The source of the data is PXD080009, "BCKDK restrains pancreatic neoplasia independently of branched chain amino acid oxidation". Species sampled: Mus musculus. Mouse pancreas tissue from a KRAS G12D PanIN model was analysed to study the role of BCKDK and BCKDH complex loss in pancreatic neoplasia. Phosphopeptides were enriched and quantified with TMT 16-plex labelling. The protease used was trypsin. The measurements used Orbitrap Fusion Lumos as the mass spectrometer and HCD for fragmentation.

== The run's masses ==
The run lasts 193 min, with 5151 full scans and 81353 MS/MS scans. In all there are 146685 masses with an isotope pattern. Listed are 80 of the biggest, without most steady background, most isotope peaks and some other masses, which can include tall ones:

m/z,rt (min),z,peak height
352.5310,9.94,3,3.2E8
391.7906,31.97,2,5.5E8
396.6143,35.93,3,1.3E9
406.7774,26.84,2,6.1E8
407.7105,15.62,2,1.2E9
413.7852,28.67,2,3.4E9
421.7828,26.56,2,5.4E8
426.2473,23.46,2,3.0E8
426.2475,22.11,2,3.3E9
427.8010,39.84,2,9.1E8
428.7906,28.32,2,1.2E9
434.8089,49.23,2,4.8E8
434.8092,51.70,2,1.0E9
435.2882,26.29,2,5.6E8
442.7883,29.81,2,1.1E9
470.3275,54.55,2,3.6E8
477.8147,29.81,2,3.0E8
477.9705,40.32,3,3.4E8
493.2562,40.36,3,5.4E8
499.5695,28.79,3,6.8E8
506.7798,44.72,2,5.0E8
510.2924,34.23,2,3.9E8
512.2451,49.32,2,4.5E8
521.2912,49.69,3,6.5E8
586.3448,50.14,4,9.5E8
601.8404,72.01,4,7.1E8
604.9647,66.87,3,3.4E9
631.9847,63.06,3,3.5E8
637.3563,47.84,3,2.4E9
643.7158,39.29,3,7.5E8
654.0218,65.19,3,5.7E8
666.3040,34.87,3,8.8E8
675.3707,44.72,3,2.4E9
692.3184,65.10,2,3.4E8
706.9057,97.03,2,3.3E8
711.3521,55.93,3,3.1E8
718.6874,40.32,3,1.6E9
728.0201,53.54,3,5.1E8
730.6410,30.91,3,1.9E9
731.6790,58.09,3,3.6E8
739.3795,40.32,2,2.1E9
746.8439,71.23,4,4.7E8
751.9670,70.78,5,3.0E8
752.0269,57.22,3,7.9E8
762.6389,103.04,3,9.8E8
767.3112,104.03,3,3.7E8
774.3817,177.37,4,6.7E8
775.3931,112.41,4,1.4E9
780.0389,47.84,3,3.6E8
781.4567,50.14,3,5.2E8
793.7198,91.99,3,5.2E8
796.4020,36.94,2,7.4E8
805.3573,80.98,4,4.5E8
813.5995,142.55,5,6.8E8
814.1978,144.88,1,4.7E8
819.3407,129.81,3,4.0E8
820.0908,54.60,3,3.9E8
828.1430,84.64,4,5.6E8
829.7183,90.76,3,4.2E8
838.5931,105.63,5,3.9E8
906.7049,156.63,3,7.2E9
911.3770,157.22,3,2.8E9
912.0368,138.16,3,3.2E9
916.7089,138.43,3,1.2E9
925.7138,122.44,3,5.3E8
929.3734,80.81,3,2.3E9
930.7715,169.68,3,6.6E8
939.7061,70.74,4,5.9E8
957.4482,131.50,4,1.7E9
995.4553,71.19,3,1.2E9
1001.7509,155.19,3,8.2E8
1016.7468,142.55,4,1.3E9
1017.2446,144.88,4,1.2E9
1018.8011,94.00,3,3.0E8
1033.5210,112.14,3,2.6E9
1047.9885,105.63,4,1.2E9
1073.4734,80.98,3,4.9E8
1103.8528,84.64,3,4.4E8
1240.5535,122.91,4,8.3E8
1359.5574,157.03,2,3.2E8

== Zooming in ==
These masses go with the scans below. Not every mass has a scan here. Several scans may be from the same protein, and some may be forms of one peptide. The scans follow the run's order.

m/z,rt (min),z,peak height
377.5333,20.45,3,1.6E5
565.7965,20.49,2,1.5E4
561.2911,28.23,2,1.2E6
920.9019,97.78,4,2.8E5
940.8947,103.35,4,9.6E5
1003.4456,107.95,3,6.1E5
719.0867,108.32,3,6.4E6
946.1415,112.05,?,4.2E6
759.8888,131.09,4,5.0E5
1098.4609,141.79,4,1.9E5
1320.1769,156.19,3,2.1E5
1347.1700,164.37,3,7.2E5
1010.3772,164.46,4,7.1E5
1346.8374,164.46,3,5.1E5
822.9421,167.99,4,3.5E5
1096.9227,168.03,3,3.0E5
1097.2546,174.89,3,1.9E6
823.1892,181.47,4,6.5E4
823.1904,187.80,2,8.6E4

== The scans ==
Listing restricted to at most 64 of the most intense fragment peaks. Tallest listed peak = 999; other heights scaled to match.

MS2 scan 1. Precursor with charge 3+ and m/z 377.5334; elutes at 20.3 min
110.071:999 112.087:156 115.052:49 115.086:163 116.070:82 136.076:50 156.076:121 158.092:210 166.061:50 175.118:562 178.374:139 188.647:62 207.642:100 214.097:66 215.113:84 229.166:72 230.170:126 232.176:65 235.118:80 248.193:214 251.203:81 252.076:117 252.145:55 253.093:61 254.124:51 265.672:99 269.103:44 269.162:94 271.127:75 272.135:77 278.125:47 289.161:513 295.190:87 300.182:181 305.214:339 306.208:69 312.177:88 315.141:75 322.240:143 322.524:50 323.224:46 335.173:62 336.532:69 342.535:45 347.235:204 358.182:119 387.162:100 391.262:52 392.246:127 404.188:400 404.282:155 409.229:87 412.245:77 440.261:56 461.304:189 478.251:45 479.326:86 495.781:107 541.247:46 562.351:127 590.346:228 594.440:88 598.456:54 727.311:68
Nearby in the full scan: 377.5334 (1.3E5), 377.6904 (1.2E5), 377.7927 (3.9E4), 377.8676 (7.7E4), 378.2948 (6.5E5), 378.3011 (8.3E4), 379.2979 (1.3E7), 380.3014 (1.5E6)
Best match: [+304.2071]-VGEHN[+0.9840]GGR (99%)
Protein: Thioredoxin domain-containing protein 5 (Txndc5, Q91W90)
Annotation: H immonium = 110.07, R-NH3 immonium = 112.09, y1-NH3 = 158.09, y1 = 175.12, y2-NH3 = 215.11, internal HN[+0.9840] = 253.09, y5^2+ = 271.13, y3-NH3 = 272.14, y3 = 289.16, intact tag = 305.21, y4-NH3 = 387.16, y4 = 404.19, b1 = 404.28, b2 = 461.30, y5 = 541.25, a3 = 562.35, b3 = 590.35, y7 = 727.31

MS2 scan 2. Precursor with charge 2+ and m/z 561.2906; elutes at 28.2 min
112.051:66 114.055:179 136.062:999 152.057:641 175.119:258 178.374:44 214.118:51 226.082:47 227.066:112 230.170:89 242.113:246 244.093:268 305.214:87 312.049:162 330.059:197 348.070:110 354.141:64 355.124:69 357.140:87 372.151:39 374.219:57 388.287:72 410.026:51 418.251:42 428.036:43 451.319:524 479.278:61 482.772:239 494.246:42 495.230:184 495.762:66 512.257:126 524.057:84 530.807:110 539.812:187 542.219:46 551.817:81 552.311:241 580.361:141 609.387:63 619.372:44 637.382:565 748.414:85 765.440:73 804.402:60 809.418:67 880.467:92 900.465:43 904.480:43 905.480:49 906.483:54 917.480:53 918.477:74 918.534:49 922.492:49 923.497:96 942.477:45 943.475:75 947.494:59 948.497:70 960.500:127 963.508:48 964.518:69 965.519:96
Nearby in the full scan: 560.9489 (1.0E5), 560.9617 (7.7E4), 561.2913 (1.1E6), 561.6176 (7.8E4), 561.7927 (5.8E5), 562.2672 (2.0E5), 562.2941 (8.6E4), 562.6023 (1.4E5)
Best match: [+42.0106]-AQDQGEK[+304.2071] (99%)
Protein: Large ribosomal subunit protein uL5 (Rpl11, Q9CXW4)
Annotation: b1 = 114.06, a2 = 214.12, b2 = 242.11, intact tag = 305.21, b3 = 357.14, internal QDQ = 372.15, y4-H2O^2+ = 374.22, y1 = 451.32, y6-H2O^2+ = 495.76, b5 = 542.22, y2 = 580.36, y3-H2O = 619.37, y3 = 637.38, y4-NH3 = 748.41, y4 = 765.44, y5 = 880.47

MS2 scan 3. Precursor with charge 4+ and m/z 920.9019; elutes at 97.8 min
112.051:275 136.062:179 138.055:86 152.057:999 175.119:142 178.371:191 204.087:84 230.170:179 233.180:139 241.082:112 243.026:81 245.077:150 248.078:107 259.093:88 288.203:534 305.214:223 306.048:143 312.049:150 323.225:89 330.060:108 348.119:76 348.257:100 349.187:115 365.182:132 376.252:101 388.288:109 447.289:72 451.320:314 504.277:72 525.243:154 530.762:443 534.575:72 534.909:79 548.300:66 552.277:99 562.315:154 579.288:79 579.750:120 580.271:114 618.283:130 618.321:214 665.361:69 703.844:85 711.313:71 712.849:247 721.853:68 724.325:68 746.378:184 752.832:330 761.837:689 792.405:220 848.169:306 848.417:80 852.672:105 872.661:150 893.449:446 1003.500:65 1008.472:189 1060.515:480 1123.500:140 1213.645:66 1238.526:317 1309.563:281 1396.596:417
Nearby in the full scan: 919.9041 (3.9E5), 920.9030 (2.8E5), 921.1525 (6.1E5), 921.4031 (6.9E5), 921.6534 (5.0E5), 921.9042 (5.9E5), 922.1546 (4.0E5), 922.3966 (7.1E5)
Best match: [+304.2071]-C[+57.0215]DGSPRT[+79.9663]PPS[+79.9663]TPPATANLSADDDFQNTDLR (65%); alternatively [+304.2071]-C[+57.0215]DGSPRT[+79.9663]PPST[+79.9663]PPATANLSADDDFQNTDLR (20%); alternatively [+304.2071]-C[+57.0215]DGS[+79.9663]PRTPPS[+79.9663]TPPATANLSADDDFQNTDLR (10%)
Localization is not certain.
Protein: Deoxynucleoside triphosphate triphosphohydrolase SAMHD1 (Samhd1, Q60710)
Annotation under the best match: y1 = 175.12, y2 = 288.20, intact tag = 305.21, y6-NH3^2+ = 365.18, y4 = 504.28, b7-H3PO4^2+ = 530.76, a2 = 552.28, b8-H3PO4^2+ = 579.29, b7^2+ = 579.75, b2 = 580.27, y5 = 618.32, b10-H3PO4^2+ = 711.31, b4 = 724.33, y6 = 746.38, b11-H3PO4^2+ = 761.84, y7 = 893.45, y8 = 1008.47, b7-H3PO4 = 1060.52, y9 = 1123.50, y10 = 1238.53, y11 = 1309.56, y12 = 1396.60

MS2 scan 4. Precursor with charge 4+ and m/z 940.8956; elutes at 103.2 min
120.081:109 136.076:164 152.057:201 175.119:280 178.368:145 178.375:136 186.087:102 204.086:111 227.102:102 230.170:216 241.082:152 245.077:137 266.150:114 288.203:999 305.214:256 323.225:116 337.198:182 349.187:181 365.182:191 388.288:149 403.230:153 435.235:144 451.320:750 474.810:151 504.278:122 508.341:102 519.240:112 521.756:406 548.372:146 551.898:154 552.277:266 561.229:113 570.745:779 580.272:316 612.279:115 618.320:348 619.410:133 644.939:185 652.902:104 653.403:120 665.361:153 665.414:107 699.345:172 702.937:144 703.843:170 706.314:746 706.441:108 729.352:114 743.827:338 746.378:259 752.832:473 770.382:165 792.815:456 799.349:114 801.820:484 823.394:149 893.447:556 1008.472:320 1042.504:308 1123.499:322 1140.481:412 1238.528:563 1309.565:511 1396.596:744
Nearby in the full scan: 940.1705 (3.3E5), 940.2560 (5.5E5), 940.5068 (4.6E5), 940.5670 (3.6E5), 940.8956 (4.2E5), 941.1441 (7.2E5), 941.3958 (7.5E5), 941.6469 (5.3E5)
Best match: [+304.2071]-C[+57.0215]DGS[+79.9663]PRT[+79.9663]PPST[+79.9663]PPATANLSADDDFQNTDLR (65%); alternatively [+304.2071]-C[+57.0215]DGS[+79.9663]PRT[+79.9663]PPS[+79.9663]TPPATANLSADDDFQNTDLR (30%)
Localization is not certain.
Protein: Deoxynucleoside triphosphate triphosphohydrolase SAMHD1 (Samhd1, Q60710)
Annotation under the best match: F immonium = 120.08, y1 = 175.12, internal AN = 186.09, internal PPA = 266.15, y2 = 288.20, intact tag = 305.21, y6-NH3^2+ = 365.18, y3 = 403.23, y4 = 504.28, a2 = 552.28, b7-H3PO4^2+ = 570.75, b2 = 580.27, y5 = 618.32, b4-H3PO4 = 706.31, y6-NH3 = 729.35, y6 = 746.38, b11-H3PO4^2+ = 801.82, y7 = 893.45, y8 = 1008.47, y9 = 1123.50, b7-H3PO4 = 1140.48, y10 = 1238.53, y11 = 1309.57, y12 = 1396.60

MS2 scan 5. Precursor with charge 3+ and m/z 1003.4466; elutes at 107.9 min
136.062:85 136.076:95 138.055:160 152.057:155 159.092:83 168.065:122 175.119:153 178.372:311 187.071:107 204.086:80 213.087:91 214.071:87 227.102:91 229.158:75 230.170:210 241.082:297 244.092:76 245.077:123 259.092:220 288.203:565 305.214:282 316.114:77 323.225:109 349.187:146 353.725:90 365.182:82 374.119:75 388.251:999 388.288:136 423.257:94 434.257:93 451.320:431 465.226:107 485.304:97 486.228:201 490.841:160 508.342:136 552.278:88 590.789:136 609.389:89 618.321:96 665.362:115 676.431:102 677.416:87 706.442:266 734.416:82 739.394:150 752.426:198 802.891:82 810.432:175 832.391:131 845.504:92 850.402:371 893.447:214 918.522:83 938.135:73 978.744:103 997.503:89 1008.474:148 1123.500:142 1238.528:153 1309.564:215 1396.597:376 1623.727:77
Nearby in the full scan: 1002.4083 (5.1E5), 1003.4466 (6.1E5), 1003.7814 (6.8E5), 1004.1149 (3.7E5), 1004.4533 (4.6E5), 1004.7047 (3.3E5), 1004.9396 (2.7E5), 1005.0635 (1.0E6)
Best match: [+304.2071]-T[+79.9663]PPST[+79.9663]PPATANLSADDDFQNTDLR (60%); alternatively [+304.2071]-T[+79.9663]PPS[+79.9663]TPPATANLSADDDFQNTDLR (35%)
Localization is not certain.
Protein: Deoxynucleoside triphosphate triphosphohydrolase SAMHD1 (Samhd1, Q60710)
Annotation under the best match: y1 = 175.12, y2 = 288.20, intact tag = 305.21, y6-NH3^2+ = 365.18, b2-H3PO4 = 485.30, b1 = 486.23, internal PPATAN = 552.28, y5 = 618.32, b5-H3PO4 = 850.40, y7 = 893.45, y8 = 1008.47, y9 = 1123.50, y10 = 1238.53, y11 = 1309.56, y12 = 1396.60, y14 = 1623.73

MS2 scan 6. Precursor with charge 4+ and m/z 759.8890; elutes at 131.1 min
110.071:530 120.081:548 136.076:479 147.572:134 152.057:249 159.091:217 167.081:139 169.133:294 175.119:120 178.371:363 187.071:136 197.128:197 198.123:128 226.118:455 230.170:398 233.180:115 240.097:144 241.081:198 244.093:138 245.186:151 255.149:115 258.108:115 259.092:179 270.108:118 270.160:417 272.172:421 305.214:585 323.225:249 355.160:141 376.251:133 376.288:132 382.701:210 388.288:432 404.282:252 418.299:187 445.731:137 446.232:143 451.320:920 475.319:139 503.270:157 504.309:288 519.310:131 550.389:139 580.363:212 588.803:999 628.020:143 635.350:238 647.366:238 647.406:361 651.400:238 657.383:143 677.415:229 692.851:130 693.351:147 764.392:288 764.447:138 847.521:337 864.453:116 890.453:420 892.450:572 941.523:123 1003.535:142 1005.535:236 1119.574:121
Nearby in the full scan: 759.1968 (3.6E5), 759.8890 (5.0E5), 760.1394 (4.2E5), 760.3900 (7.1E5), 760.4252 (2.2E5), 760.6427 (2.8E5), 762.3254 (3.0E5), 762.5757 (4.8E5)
Best match: [+304.2071]-VDQNELVS[+79.9663]ASESQTGFLPVAEK[+304.2071] (50%); alternatively [+304.2071]-VDQNELVSAS[+79.9663]ESQTGFLPVAEK[+304.2071] (20%); alternatively [+304.2071]-VDQNELVSASES[+79.9663]QTGFLPVAEK[+304.2071] (15%); alternatively [+304.2071]-VDQNELVSASESQT[+79.9663]GFLPVAEK[+304.2071] (5%)
Localization is not certain.
Protein: High affinity cationic amino acid transporter 1 (Slc7a1, Q09143)
Annotation under the best match: F immonium = 120.08, intact tag = 305.21, a1 = 376.29, b1 = 404.28, y1 = 451.32, b2 = 519.31, y2 = 580.36, b3 = 647.37, y3 = 651.40, y5 = 847.52, b5 = 890.45, b6 = 1003.54

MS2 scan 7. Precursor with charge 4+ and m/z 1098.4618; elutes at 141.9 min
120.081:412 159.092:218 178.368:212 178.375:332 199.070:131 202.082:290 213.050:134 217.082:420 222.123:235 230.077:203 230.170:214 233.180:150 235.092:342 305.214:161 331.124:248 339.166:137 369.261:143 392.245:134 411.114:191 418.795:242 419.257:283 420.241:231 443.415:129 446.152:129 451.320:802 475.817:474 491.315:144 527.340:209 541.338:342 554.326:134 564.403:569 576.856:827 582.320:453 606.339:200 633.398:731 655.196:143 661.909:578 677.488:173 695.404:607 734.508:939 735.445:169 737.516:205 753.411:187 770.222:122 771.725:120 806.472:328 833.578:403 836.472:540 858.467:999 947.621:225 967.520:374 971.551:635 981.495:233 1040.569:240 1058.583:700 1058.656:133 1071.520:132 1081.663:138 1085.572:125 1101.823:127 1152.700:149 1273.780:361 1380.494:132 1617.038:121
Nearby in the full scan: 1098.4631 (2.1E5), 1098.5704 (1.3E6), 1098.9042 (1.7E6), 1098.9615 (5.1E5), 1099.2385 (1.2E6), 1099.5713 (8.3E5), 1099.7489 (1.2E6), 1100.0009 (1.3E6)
Best match: [+304.2071]-K[+304.2071]VNMALGFSDFDLSEGDDDDHDGDDAENDVDNS[+79.9663]E (70%); alternatively [+304.2071]-K[+304.2071]VNMALGFSDFDLS[+79.9663]EGDDDDHDGDDAENDVDNSE (15%)
Localization is not certain.
Protein: Isoform ZAKbeta of Mitogen-activated protein kinase kinase kinase 20 (Map3k20, Q9ESL4-2)
Annotation under the best match: F immonium = 120.08, y2-H3PO4 = 217.08, intact tag = 305.21, y3-H3PO4 = 331.12, b1^2+ = 369.26, b2^2+ = 418.80, y4-H3PO4 = 446.15, b3^2+ = 475.82, b4^2+ = 541.34, b5^2+ = 576.86, b6^2+ = 633.40, b7^2+ = 661.91, b8^2+ = 735.45, b1 = 737.52, b10^2+ = 836.47, b12^2+ = 967.52, b4 = 1081.66, b5 = 1152.70

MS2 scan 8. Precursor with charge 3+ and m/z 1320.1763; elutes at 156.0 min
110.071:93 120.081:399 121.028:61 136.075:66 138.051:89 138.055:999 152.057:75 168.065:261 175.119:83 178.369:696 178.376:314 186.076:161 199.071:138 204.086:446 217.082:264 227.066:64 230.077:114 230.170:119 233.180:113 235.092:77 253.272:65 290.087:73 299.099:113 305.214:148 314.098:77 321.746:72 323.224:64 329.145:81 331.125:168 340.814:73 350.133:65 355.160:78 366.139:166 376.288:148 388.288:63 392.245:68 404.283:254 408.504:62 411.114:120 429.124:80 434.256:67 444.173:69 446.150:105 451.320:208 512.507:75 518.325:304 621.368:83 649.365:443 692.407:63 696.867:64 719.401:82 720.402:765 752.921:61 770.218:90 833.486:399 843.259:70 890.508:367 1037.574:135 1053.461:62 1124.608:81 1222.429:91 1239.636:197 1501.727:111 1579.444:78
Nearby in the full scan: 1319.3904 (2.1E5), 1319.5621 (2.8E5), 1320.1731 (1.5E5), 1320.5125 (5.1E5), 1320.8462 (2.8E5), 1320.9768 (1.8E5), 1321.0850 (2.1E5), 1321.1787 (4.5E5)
Best match: [+304.2071]-VNMALGFSDFDLS[+79.9663]EGDDDDHDGDDAENDVDNSE (50%); alternatively [+304.2071]-VNMALGFSDFDLSEGDDDDHDGDDAENDVDNS[+79.9663]E (40%)
Localization is not certain.
Protein: Isoform ZAKbeta of Mitogen-activated protein kinase kinase kinase 20 (Map3k20, Q9ESL4-2)
Annotation under the best match: H immonium = 110.07, F immonium = 120.08, y2-H2O = 217.08, internal ND = 230.08, y2 = 235.09, intact tag = 305.21, internal NDV = 329.15, y3-H2O = 331.13, internal FSD = 350.13, a1 = 376.29, b1 = 404.28, internal NDVD = 444.17, y4-H2O = 446.15, b2 = 518.33, a3 = 621.37, b3 = 649.37, a4 = 692.41, b4 = 720.40, b5 = 833.49, b6 = 890.51, b7 = 1037.57, b8 = 1124.61, y11 = 1222.43, b9 = 1239.64, b11 = 1501.73

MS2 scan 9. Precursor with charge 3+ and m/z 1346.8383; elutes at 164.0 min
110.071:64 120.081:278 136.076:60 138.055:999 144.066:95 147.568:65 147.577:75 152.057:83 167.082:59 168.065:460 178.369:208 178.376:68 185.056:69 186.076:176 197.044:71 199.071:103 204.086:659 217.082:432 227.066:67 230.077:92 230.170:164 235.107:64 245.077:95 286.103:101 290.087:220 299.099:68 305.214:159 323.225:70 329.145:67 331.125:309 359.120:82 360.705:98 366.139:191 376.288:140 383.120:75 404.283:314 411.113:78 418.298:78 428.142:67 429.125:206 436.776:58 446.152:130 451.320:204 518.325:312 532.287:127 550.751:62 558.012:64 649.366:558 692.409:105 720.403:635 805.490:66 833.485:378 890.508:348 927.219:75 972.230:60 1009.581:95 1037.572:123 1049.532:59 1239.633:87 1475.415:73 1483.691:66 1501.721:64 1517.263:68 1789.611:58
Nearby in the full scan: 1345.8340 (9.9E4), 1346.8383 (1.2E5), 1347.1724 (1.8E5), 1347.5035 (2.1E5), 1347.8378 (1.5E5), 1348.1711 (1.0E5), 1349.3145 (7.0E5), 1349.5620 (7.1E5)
Best match: [+304.2071]-VNMALGFSDFDLS[+79.9663]EGDDDDHDGDDAENDVDNS[+79.9663]E (90%)
Protein: Isoform ZAKbeta of Mitogen-activated protein kinase kinase kinase 20 (Map3k20, Q9ESL4-2)
Annotation: H immonium = 110.07, F immonium = 120.08, y2-H3PO4 = 217.08, intact tag = 305.21, internal NDV = 329.15, y3-H3PO4 = 331.13, internal END = 359.12, a1 = 376.29, b1 = 404.28, y4-H3PO4 = 446.15, b2 = 518.33, b3 = 649.37, a4 = 692.41, b4 = 720.40, a5 = 805.49, b5 = 833.49, b6 = 890.51, a7 = 1009.58, b7 = 1037.57, b9 = 1239.63, b11 = 1501.72

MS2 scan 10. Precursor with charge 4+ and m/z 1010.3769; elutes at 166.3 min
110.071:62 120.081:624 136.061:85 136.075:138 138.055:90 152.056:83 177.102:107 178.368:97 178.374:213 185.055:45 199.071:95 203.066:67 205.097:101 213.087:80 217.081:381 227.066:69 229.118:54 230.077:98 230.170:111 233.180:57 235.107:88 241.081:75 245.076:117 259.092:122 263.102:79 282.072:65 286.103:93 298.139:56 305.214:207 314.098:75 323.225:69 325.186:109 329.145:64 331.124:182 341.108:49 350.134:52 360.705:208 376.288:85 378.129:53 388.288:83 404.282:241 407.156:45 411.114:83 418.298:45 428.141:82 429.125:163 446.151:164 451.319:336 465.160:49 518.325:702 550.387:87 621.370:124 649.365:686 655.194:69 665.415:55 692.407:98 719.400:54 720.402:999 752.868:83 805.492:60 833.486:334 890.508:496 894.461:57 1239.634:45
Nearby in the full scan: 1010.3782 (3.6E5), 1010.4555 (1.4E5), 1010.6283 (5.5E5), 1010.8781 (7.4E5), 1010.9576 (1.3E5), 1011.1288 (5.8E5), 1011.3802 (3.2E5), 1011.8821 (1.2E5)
The same neutral mass as scan 9, in a different charge state, but 2 min later. The peaks in common include scan 9's b1, b2, b3, b4, b5, b6 and b9.
Best match: [+304.2071]-VNMALGFSDFDLS[+79.9663]EGDDDDHDGDDAENDVDNS[+79.9663]E (75%); alternatively [+304.2071]-VNMALGFS[+79.9663]DFDLSEGDDDDHDGDDAENDVDNS[+79.9663]E (15%)
Localization is not certain.
Protein: Isoform ZAKbeta of Mitogen-activated protein kinase kinase kinase 20 (Map3k20, Q9ESL4-2)
Annotation under the best match: H immonium = 110.07, F immonium = 120.08, internal GF-CO = 177.10, internal SD-H2O = 185.06, internal SD = 203.07, internal GF = 205.10, y2-H3PO4 = 217.08, internal DL = 229.12, internal ND = 230.08, internal FS = 235.11, internal DF = 263.10, intact tag = 305.21, internal NDV = 329.15, y3-H3PO4 = 331.12, internal FSD = 350.13, a1 = 376.29, internal DFD = 378.13, b1 = 404.28, internal GFSD = 407.16, y4-H3PO4 = 446.15, internal SDFD = 465.16, b2 = 518.33, a3 = 621.37, b3 = 649.37, a4 = 692.41, b4 = 720.40, a5 = 805.49, b5 = 833.49, b6 = 890.51, b9 = 1239.63

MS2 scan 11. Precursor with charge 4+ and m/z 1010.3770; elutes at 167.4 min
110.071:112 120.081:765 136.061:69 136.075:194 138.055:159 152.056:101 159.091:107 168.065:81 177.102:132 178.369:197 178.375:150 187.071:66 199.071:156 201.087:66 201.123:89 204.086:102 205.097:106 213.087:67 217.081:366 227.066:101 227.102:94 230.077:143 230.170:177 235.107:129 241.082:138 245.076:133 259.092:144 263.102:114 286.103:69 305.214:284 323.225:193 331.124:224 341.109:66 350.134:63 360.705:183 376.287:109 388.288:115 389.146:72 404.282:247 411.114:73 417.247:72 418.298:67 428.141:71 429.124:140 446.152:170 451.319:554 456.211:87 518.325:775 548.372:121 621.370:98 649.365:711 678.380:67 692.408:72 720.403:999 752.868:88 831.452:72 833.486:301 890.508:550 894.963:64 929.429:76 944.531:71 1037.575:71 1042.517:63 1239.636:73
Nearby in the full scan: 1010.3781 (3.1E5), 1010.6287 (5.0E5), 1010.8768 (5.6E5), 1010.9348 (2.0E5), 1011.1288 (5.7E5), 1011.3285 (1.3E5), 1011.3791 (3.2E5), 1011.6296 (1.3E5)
The same neutral mass as scan 9, in a different charge state, but 3 min later. The peaks in common include scan 9's b1, b2, b3, b4, b5, b6, b7 and b9.
Best match: [+304.2071]-VNMALGFSDFDLS[+79.9663]EGDDDDHDGDDAENDVDNS[+79.9663]E (75%); alternatively [+304.2071]-VNMALGFS[+79.9663]DFDLSEGDDDDHDGDDAENDVDNS[+79.9663]E (15%)
Localization is not certain.
Protein: Isoform ZAKbeta of Mitogen-activated protein kinase kinase kinase 20 (Map3k20, Q9ESL4-2)
Annotation under the best match: H immonium = 110.07, F immonium = 120.08, internal GF-CO = 177.10, internal EG = 187.07, internal AE = 201.09, internal GF = 205.10, y2-H3PO4 = 217.08, internal ND = 230.08, internal FS = 235.11, internal DF = 263.10, intact tag = 305.21, y3-H3PO4 = 331.12, internal FSD = 350.13, a1 = 376.29, b1 = 404.28, y4-H3PO4 = 446.15, b2 = 518.33, a3 = 621.37, b3 = 649.37, a4 = 692.41, b4 = 720.40, b5 = 833.49, b6 = 890.51, b7 = 1037.58, b9 = 1239.64

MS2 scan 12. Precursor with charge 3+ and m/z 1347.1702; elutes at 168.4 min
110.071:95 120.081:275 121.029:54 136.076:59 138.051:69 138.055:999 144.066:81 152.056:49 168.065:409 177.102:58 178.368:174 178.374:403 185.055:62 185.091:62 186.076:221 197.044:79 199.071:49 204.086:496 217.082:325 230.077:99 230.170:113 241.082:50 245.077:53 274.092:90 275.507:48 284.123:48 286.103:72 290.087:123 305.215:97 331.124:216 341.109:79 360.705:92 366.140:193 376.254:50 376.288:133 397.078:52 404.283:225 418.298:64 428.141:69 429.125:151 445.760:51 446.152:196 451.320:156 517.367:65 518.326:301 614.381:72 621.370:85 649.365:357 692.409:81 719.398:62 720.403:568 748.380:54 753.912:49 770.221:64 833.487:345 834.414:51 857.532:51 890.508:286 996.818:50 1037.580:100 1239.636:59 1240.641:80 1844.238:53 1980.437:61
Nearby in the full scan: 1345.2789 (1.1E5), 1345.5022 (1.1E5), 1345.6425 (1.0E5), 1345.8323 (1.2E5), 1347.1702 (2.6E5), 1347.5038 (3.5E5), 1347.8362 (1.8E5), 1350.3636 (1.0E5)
Best match: [+304.2071]-VNMALGFSDFDLS[+79.9663]EGDDDDHDGDDAENDVDNS[+79.9663]E at M+1 (80%); alternatively [+304.2071]-VNMALGFS[+79.9663]DFDLSEGDDDDHDGDDAENDVDNS[+79.9663]E at M+1 (10%)
Localization is not certain.
Protein: Isoform ZAKbeta of Mitogen-activated protein kinase kinase kinase 20 (Map3k20, Q9ESL4-2)
Annotation under the best match: H immonium = 110.07, F immonium = 120.08, y2-H3PO4 = 217.08, intact tag = 305.22, y3-H3PO4 = 331.12, a1 = 376.29, internal DNS[+79.9663] = 397.08, b1 = 404.28, y4-H3PO4 = 446.15, b2 = 518.33, a3 = 621.37, b3 = 649.37, a4 = 692.41, b4 = 720.40, b5 = 833.49, b6 = 890.51, b7 = 1037.58, b9 = 1239.64, b9 isotope = 1240.64

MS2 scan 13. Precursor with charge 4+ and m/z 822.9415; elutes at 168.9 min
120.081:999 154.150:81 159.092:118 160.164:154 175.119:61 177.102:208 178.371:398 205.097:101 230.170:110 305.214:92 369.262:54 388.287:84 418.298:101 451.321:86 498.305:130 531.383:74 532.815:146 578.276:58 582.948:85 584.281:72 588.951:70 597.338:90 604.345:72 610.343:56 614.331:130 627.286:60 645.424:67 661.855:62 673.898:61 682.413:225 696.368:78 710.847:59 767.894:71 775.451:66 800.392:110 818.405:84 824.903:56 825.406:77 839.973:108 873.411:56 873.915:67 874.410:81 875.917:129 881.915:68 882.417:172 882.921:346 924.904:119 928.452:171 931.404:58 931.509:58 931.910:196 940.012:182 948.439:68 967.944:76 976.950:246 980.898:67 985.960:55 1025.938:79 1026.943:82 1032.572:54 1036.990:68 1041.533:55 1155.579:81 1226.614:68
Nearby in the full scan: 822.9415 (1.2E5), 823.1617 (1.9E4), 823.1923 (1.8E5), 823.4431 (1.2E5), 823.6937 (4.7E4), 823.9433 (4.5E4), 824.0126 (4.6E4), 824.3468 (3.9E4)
Best match: [+304.2071]-LLNNGDK[+304.2071]WEAEIAANIQADYLYR (99%)
Protein: NADH dehydrogenase [ubiquinone] iron-sulfur protein 8, mitochondrial (Ndufs8, Q8K3J1)
Annotation: W immonium = 159.09, y1 = 175.12, intact tag = 305.21, b1 = 418.30, b2 = 531.38, y4 = 614.33, b3 = 645.42, b7-NH3^2+ = 673.90, b7^2+ = 682.41, b8^2+ = 775.45, y6 = 800.39, b9^2+ = 839.97, y7 = 928.45, b6 = 931.51, b11^2+ = 940.01, y8 = 1041.53, y9 = 1155.58, y10 = 1226.61

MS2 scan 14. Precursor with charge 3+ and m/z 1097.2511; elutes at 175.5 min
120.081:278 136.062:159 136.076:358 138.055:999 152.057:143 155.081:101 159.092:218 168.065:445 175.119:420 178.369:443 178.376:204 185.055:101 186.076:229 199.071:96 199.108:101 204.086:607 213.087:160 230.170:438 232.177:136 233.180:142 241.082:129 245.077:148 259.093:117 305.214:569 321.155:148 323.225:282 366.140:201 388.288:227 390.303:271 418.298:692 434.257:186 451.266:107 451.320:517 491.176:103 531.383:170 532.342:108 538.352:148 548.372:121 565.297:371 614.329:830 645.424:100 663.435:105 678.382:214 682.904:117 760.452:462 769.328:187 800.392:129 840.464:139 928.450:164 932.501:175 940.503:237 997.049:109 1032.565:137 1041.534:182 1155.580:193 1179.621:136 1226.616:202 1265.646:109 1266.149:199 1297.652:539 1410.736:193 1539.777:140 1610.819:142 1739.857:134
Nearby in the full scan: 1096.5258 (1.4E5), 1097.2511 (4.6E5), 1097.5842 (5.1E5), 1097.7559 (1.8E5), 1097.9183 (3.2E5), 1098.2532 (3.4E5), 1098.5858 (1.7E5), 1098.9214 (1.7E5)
Against scan 13, the neutral mass is about 0.99 Da heavier. Recurring here: that scan's b3, y1, y4, y6, y7, y8, y9 and y10. Moved by the same mass, divided by the ion's charge: that scan's b6 to 932.50, b7^2+ to 682.90, b9^2+ to 840.46, b11^2+ to 940.50.
Best match: [+304.2071]-LLNN[+0.9840]GDK[+304.2071]WEAEIAANIQADYLYR (99%)
Protein: NADH dehydrogenase [ubiquinone] iron-sulfur protein 8, mitochondrial (Ndufs8, Q8K3J1)
Annotation: Y immonium = 136.08, W immonium = 159.09, y1 = 175.12, intact tag = 305.21, y2-NH3 = 321.16, a1 = 390.30, b1 = 418.30, y3 = 451.27, b2 = 531.38, y4 = 614.33, b3 = 645.42, b7^2+ = 682.90, b4 = 760.45, y6 = 800.39, b9^2+ = 840.46, y7 = 928.45, b6 = 932.50, b11^2+ = 940.50, b12^2+ = 997.05, b13^2+ = 1032.57, y8 = 1041.53, y9 = 1155.58, y17^2+ = 1179.62, y10 = 1226.62, y19^2+ = 1265.65, y19^2+ isotope = 1266.15, y11 = 1297.65, y12 = 1410.74, y13 = 1539.78, y14 = 1610.82, y15 = 1739.86

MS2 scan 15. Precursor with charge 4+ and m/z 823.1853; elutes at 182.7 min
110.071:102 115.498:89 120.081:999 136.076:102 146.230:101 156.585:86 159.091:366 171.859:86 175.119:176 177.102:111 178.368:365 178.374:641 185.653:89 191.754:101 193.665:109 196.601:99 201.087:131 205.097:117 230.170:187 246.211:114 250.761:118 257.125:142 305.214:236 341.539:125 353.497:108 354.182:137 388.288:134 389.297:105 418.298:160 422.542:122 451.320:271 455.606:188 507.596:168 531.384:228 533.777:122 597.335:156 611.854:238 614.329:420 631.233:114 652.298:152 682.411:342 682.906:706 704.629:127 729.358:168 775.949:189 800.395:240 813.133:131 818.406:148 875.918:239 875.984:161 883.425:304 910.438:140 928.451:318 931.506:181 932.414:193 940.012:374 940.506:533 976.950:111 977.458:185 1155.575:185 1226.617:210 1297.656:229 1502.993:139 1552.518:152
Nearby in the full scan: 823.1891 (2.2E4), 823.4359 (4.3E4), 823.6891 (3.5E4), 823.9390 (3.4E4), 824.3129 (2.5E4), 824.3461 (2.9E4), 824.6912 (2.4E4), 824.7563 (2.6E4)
Same neutral mass as scan 14, at another charge, but 7 min later. The peaks in common include scan 14's b11^2+, y1, y4, y6, y7, y9, y10 and y11.
Best match: [+304.2071]-LLNN[+0.9840]GDK[+304.2071]WEAEIAANIQADYLYR (85%); alternatively [+304.2071]-LLN[+0.9840]NGDK[+304.2071]WEAEIAANIQADYLYR (15%)
Localization is not certain.
Protein: NADH dehydrogenase [ubiquinone] iron-sulfur protein 8, mitochondrial (Ndufs8, Q8K3J1)
Annotation under the best match: Y immonium = 136.08, W immonium = 159.09, y1 = 175.12, internal AAN = 257.13, intact tag = 305.21, b1 = 418.30, b2 = 531.38, y4 = 614.33, b7^2+ = 682.91, y5 = 729.36, b8^2+ = 775.95, y6 = 800.40, b10^2+ = 875.98, y7-H2O = 910.44, y7 = 928.45, b11-H2O^2+ = 931.51, b11^2+ = 940.51, y9 = 1155.58, y10 = 1226.62, y11 = 1297.66

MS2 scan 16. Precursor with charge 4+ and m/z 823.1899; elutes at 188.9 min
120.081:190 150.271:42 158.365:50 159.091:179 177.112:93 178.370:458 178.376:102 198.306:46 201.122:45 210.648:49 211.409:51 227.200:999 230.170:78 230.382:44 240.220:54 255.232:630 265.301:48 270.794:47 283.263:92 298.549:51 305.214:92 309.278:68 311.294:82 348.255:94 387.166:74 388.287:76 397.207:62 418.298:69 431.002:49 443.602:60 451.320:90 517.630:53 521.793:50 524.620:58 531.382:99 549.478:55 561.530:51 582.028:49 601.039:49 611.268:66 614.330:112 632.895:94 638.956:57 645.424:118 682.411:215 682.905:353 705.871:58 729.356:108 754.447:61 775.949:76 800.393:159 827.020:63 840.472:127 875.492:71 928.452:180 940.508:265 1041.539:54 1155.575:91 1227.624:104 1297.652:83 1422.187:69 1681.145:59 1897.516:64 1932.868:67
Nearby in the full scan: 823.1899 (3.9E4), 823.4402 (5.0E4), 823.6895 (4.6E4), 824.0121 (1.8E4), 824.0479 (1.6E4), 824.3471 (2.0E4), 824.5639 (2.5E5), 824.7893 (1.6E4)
The same neutral mass as scan 14, in a different charge state, but 13 min later. The peaks in common include scan 14's b9^2+, b11^2+, y4, y6, y7, y8, y9 and y11.
Best match: [+304.2071]-LLNN[+0.9840]GDK[+304.2071]WEAEIAANIQADYLYR (90%)
Protein: NADH dehydrogenase [ubiquinone] iron-sulfur protein 8, mitochondrial (Ndufs8, Q8K3J1)
Annotation: W immonium = 159.09, intact tag = 305.21, internal WEA = 387.17, b1 = 418.30, b2 = 531.38, y4 = 614.33, b3 = 645.42, b7^2+ = 682.91, y12^2+ = 705.87, y5 = 729.36, b8^2+ = 775.95, y6 = 800.39, b9^2+ = 840.47, y7 = 928.45, b11^2+ = 940.51, y8 = 1041.54, y9 = 1155.58, y11 = 1297.65

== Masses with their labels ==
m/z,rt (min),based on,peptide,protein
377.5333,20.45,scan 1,[+304.2071]-VGEHN[+0.9840]GGR,Txndc5
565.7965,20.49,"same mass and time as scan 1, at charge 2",[+304.2071]-VGEHN[+0.9840]GGR,Txndc5
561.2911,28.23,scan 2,[+42.0106]-AQDQGEK[+304.2071],Rpl11
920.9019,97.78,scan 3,[+304.2071]-C[+57.0215]DGSPRT[+79.9663]PPS[+79.9663]TPPATANLSADDDFQNTDLR (site uncertain),Samhd1
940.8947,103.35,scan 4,[+304.2071]-C[+57.0215]DGS[+79.9663]PRT[+79.9663]PPST[+79.9663]PPATANLSADDDFQNTDLR (site uncertain),Samhd1
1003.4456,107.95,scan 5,[+304.2071]-T[+79.9663]PPST[+79.9663]PPATANLSADDDFQNTDLR (site uncertain),Samhd1
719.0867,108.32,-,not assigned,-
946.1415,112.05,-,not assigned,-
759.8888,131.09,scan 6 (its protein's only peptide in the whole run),[+304.2071]-VDQNELVS[+79.9663]ASESQTGFLPVAEK[+304.2071] (site uncertain),Slc7a1 (rests on one peptide)
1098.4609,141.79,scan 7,[+304.2071]-K[+304.2071]VNMALGFSDFDLSEGDDDDHDGDDAENDVDNS[+79.9663]E (site uncertain),Map3k20
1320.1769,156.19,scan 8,[+304.2071]-VNMALGFSDFDLS[+79.9663]EGDDDDHDGDDAENDVDNSE (site uncertain),Map3k20
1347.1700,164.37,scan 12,[+304.2071]-VNMALGFSDFDLS[+79.9663]EGDDDDHDGDDAENDVDNS[+79.9663]E at M+1 (site uncertain),Map3k20
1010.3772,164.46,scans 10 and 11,[+304.2071]-VNMALGFSDFDLS[+79.9663]EGDDDDHDGDDAENDVDNS[+79.9663]E (site uncertain),Map3k20
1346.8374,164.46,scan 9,[+304.2071]-VNMALGFSDFDLS[+79.9663]EGDDDDHDGDDAENDVDNS[+79.9663]E,Map3k20
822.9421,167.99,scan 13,[+304.2071]-LLNNGDK[+304.2071]WEAEIAANIQADYLYR,Ndufs8
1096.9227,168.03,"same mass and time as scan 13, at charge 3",[+304.2071]-LLNNGDK[+304.2071]WEAEIAANIQADYLYR,Ndufs8
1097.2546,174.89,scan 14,[+304.2071]-LLNN[+0.9840]GDK[+304.2071]WEAEIAANIQADYLYR,Ndufs8
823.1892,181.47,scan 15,[+304.2071]-LLNN[+0.9840]GDK[+304.2071]WEAEIAANIQADYLYR (site uncertain),Ndufs8
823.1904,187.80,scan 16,[+304.2071]-LLNN[+0.9840]GDK[+304.2071]WEAEIAANIQADYLYR,Ndufs8

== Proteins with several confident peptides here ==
- Scans 3, 4 and 5: 2 peptides of Deoxynucleoside triphosphate triphosphohydrolase SAMHD1 (Samhd1, Q60710). These scans cover residues 46-75 of its 658 residues.
- Scans 7, 8, 9, 10, 11 and 12: 2 peptides of Isoform ZAKbeta of Mitogen-activated protein kinase kinase kinase 20 (Map3k20, Q9ESL4-2). These scans cover residues 421-454 of its 454 residues.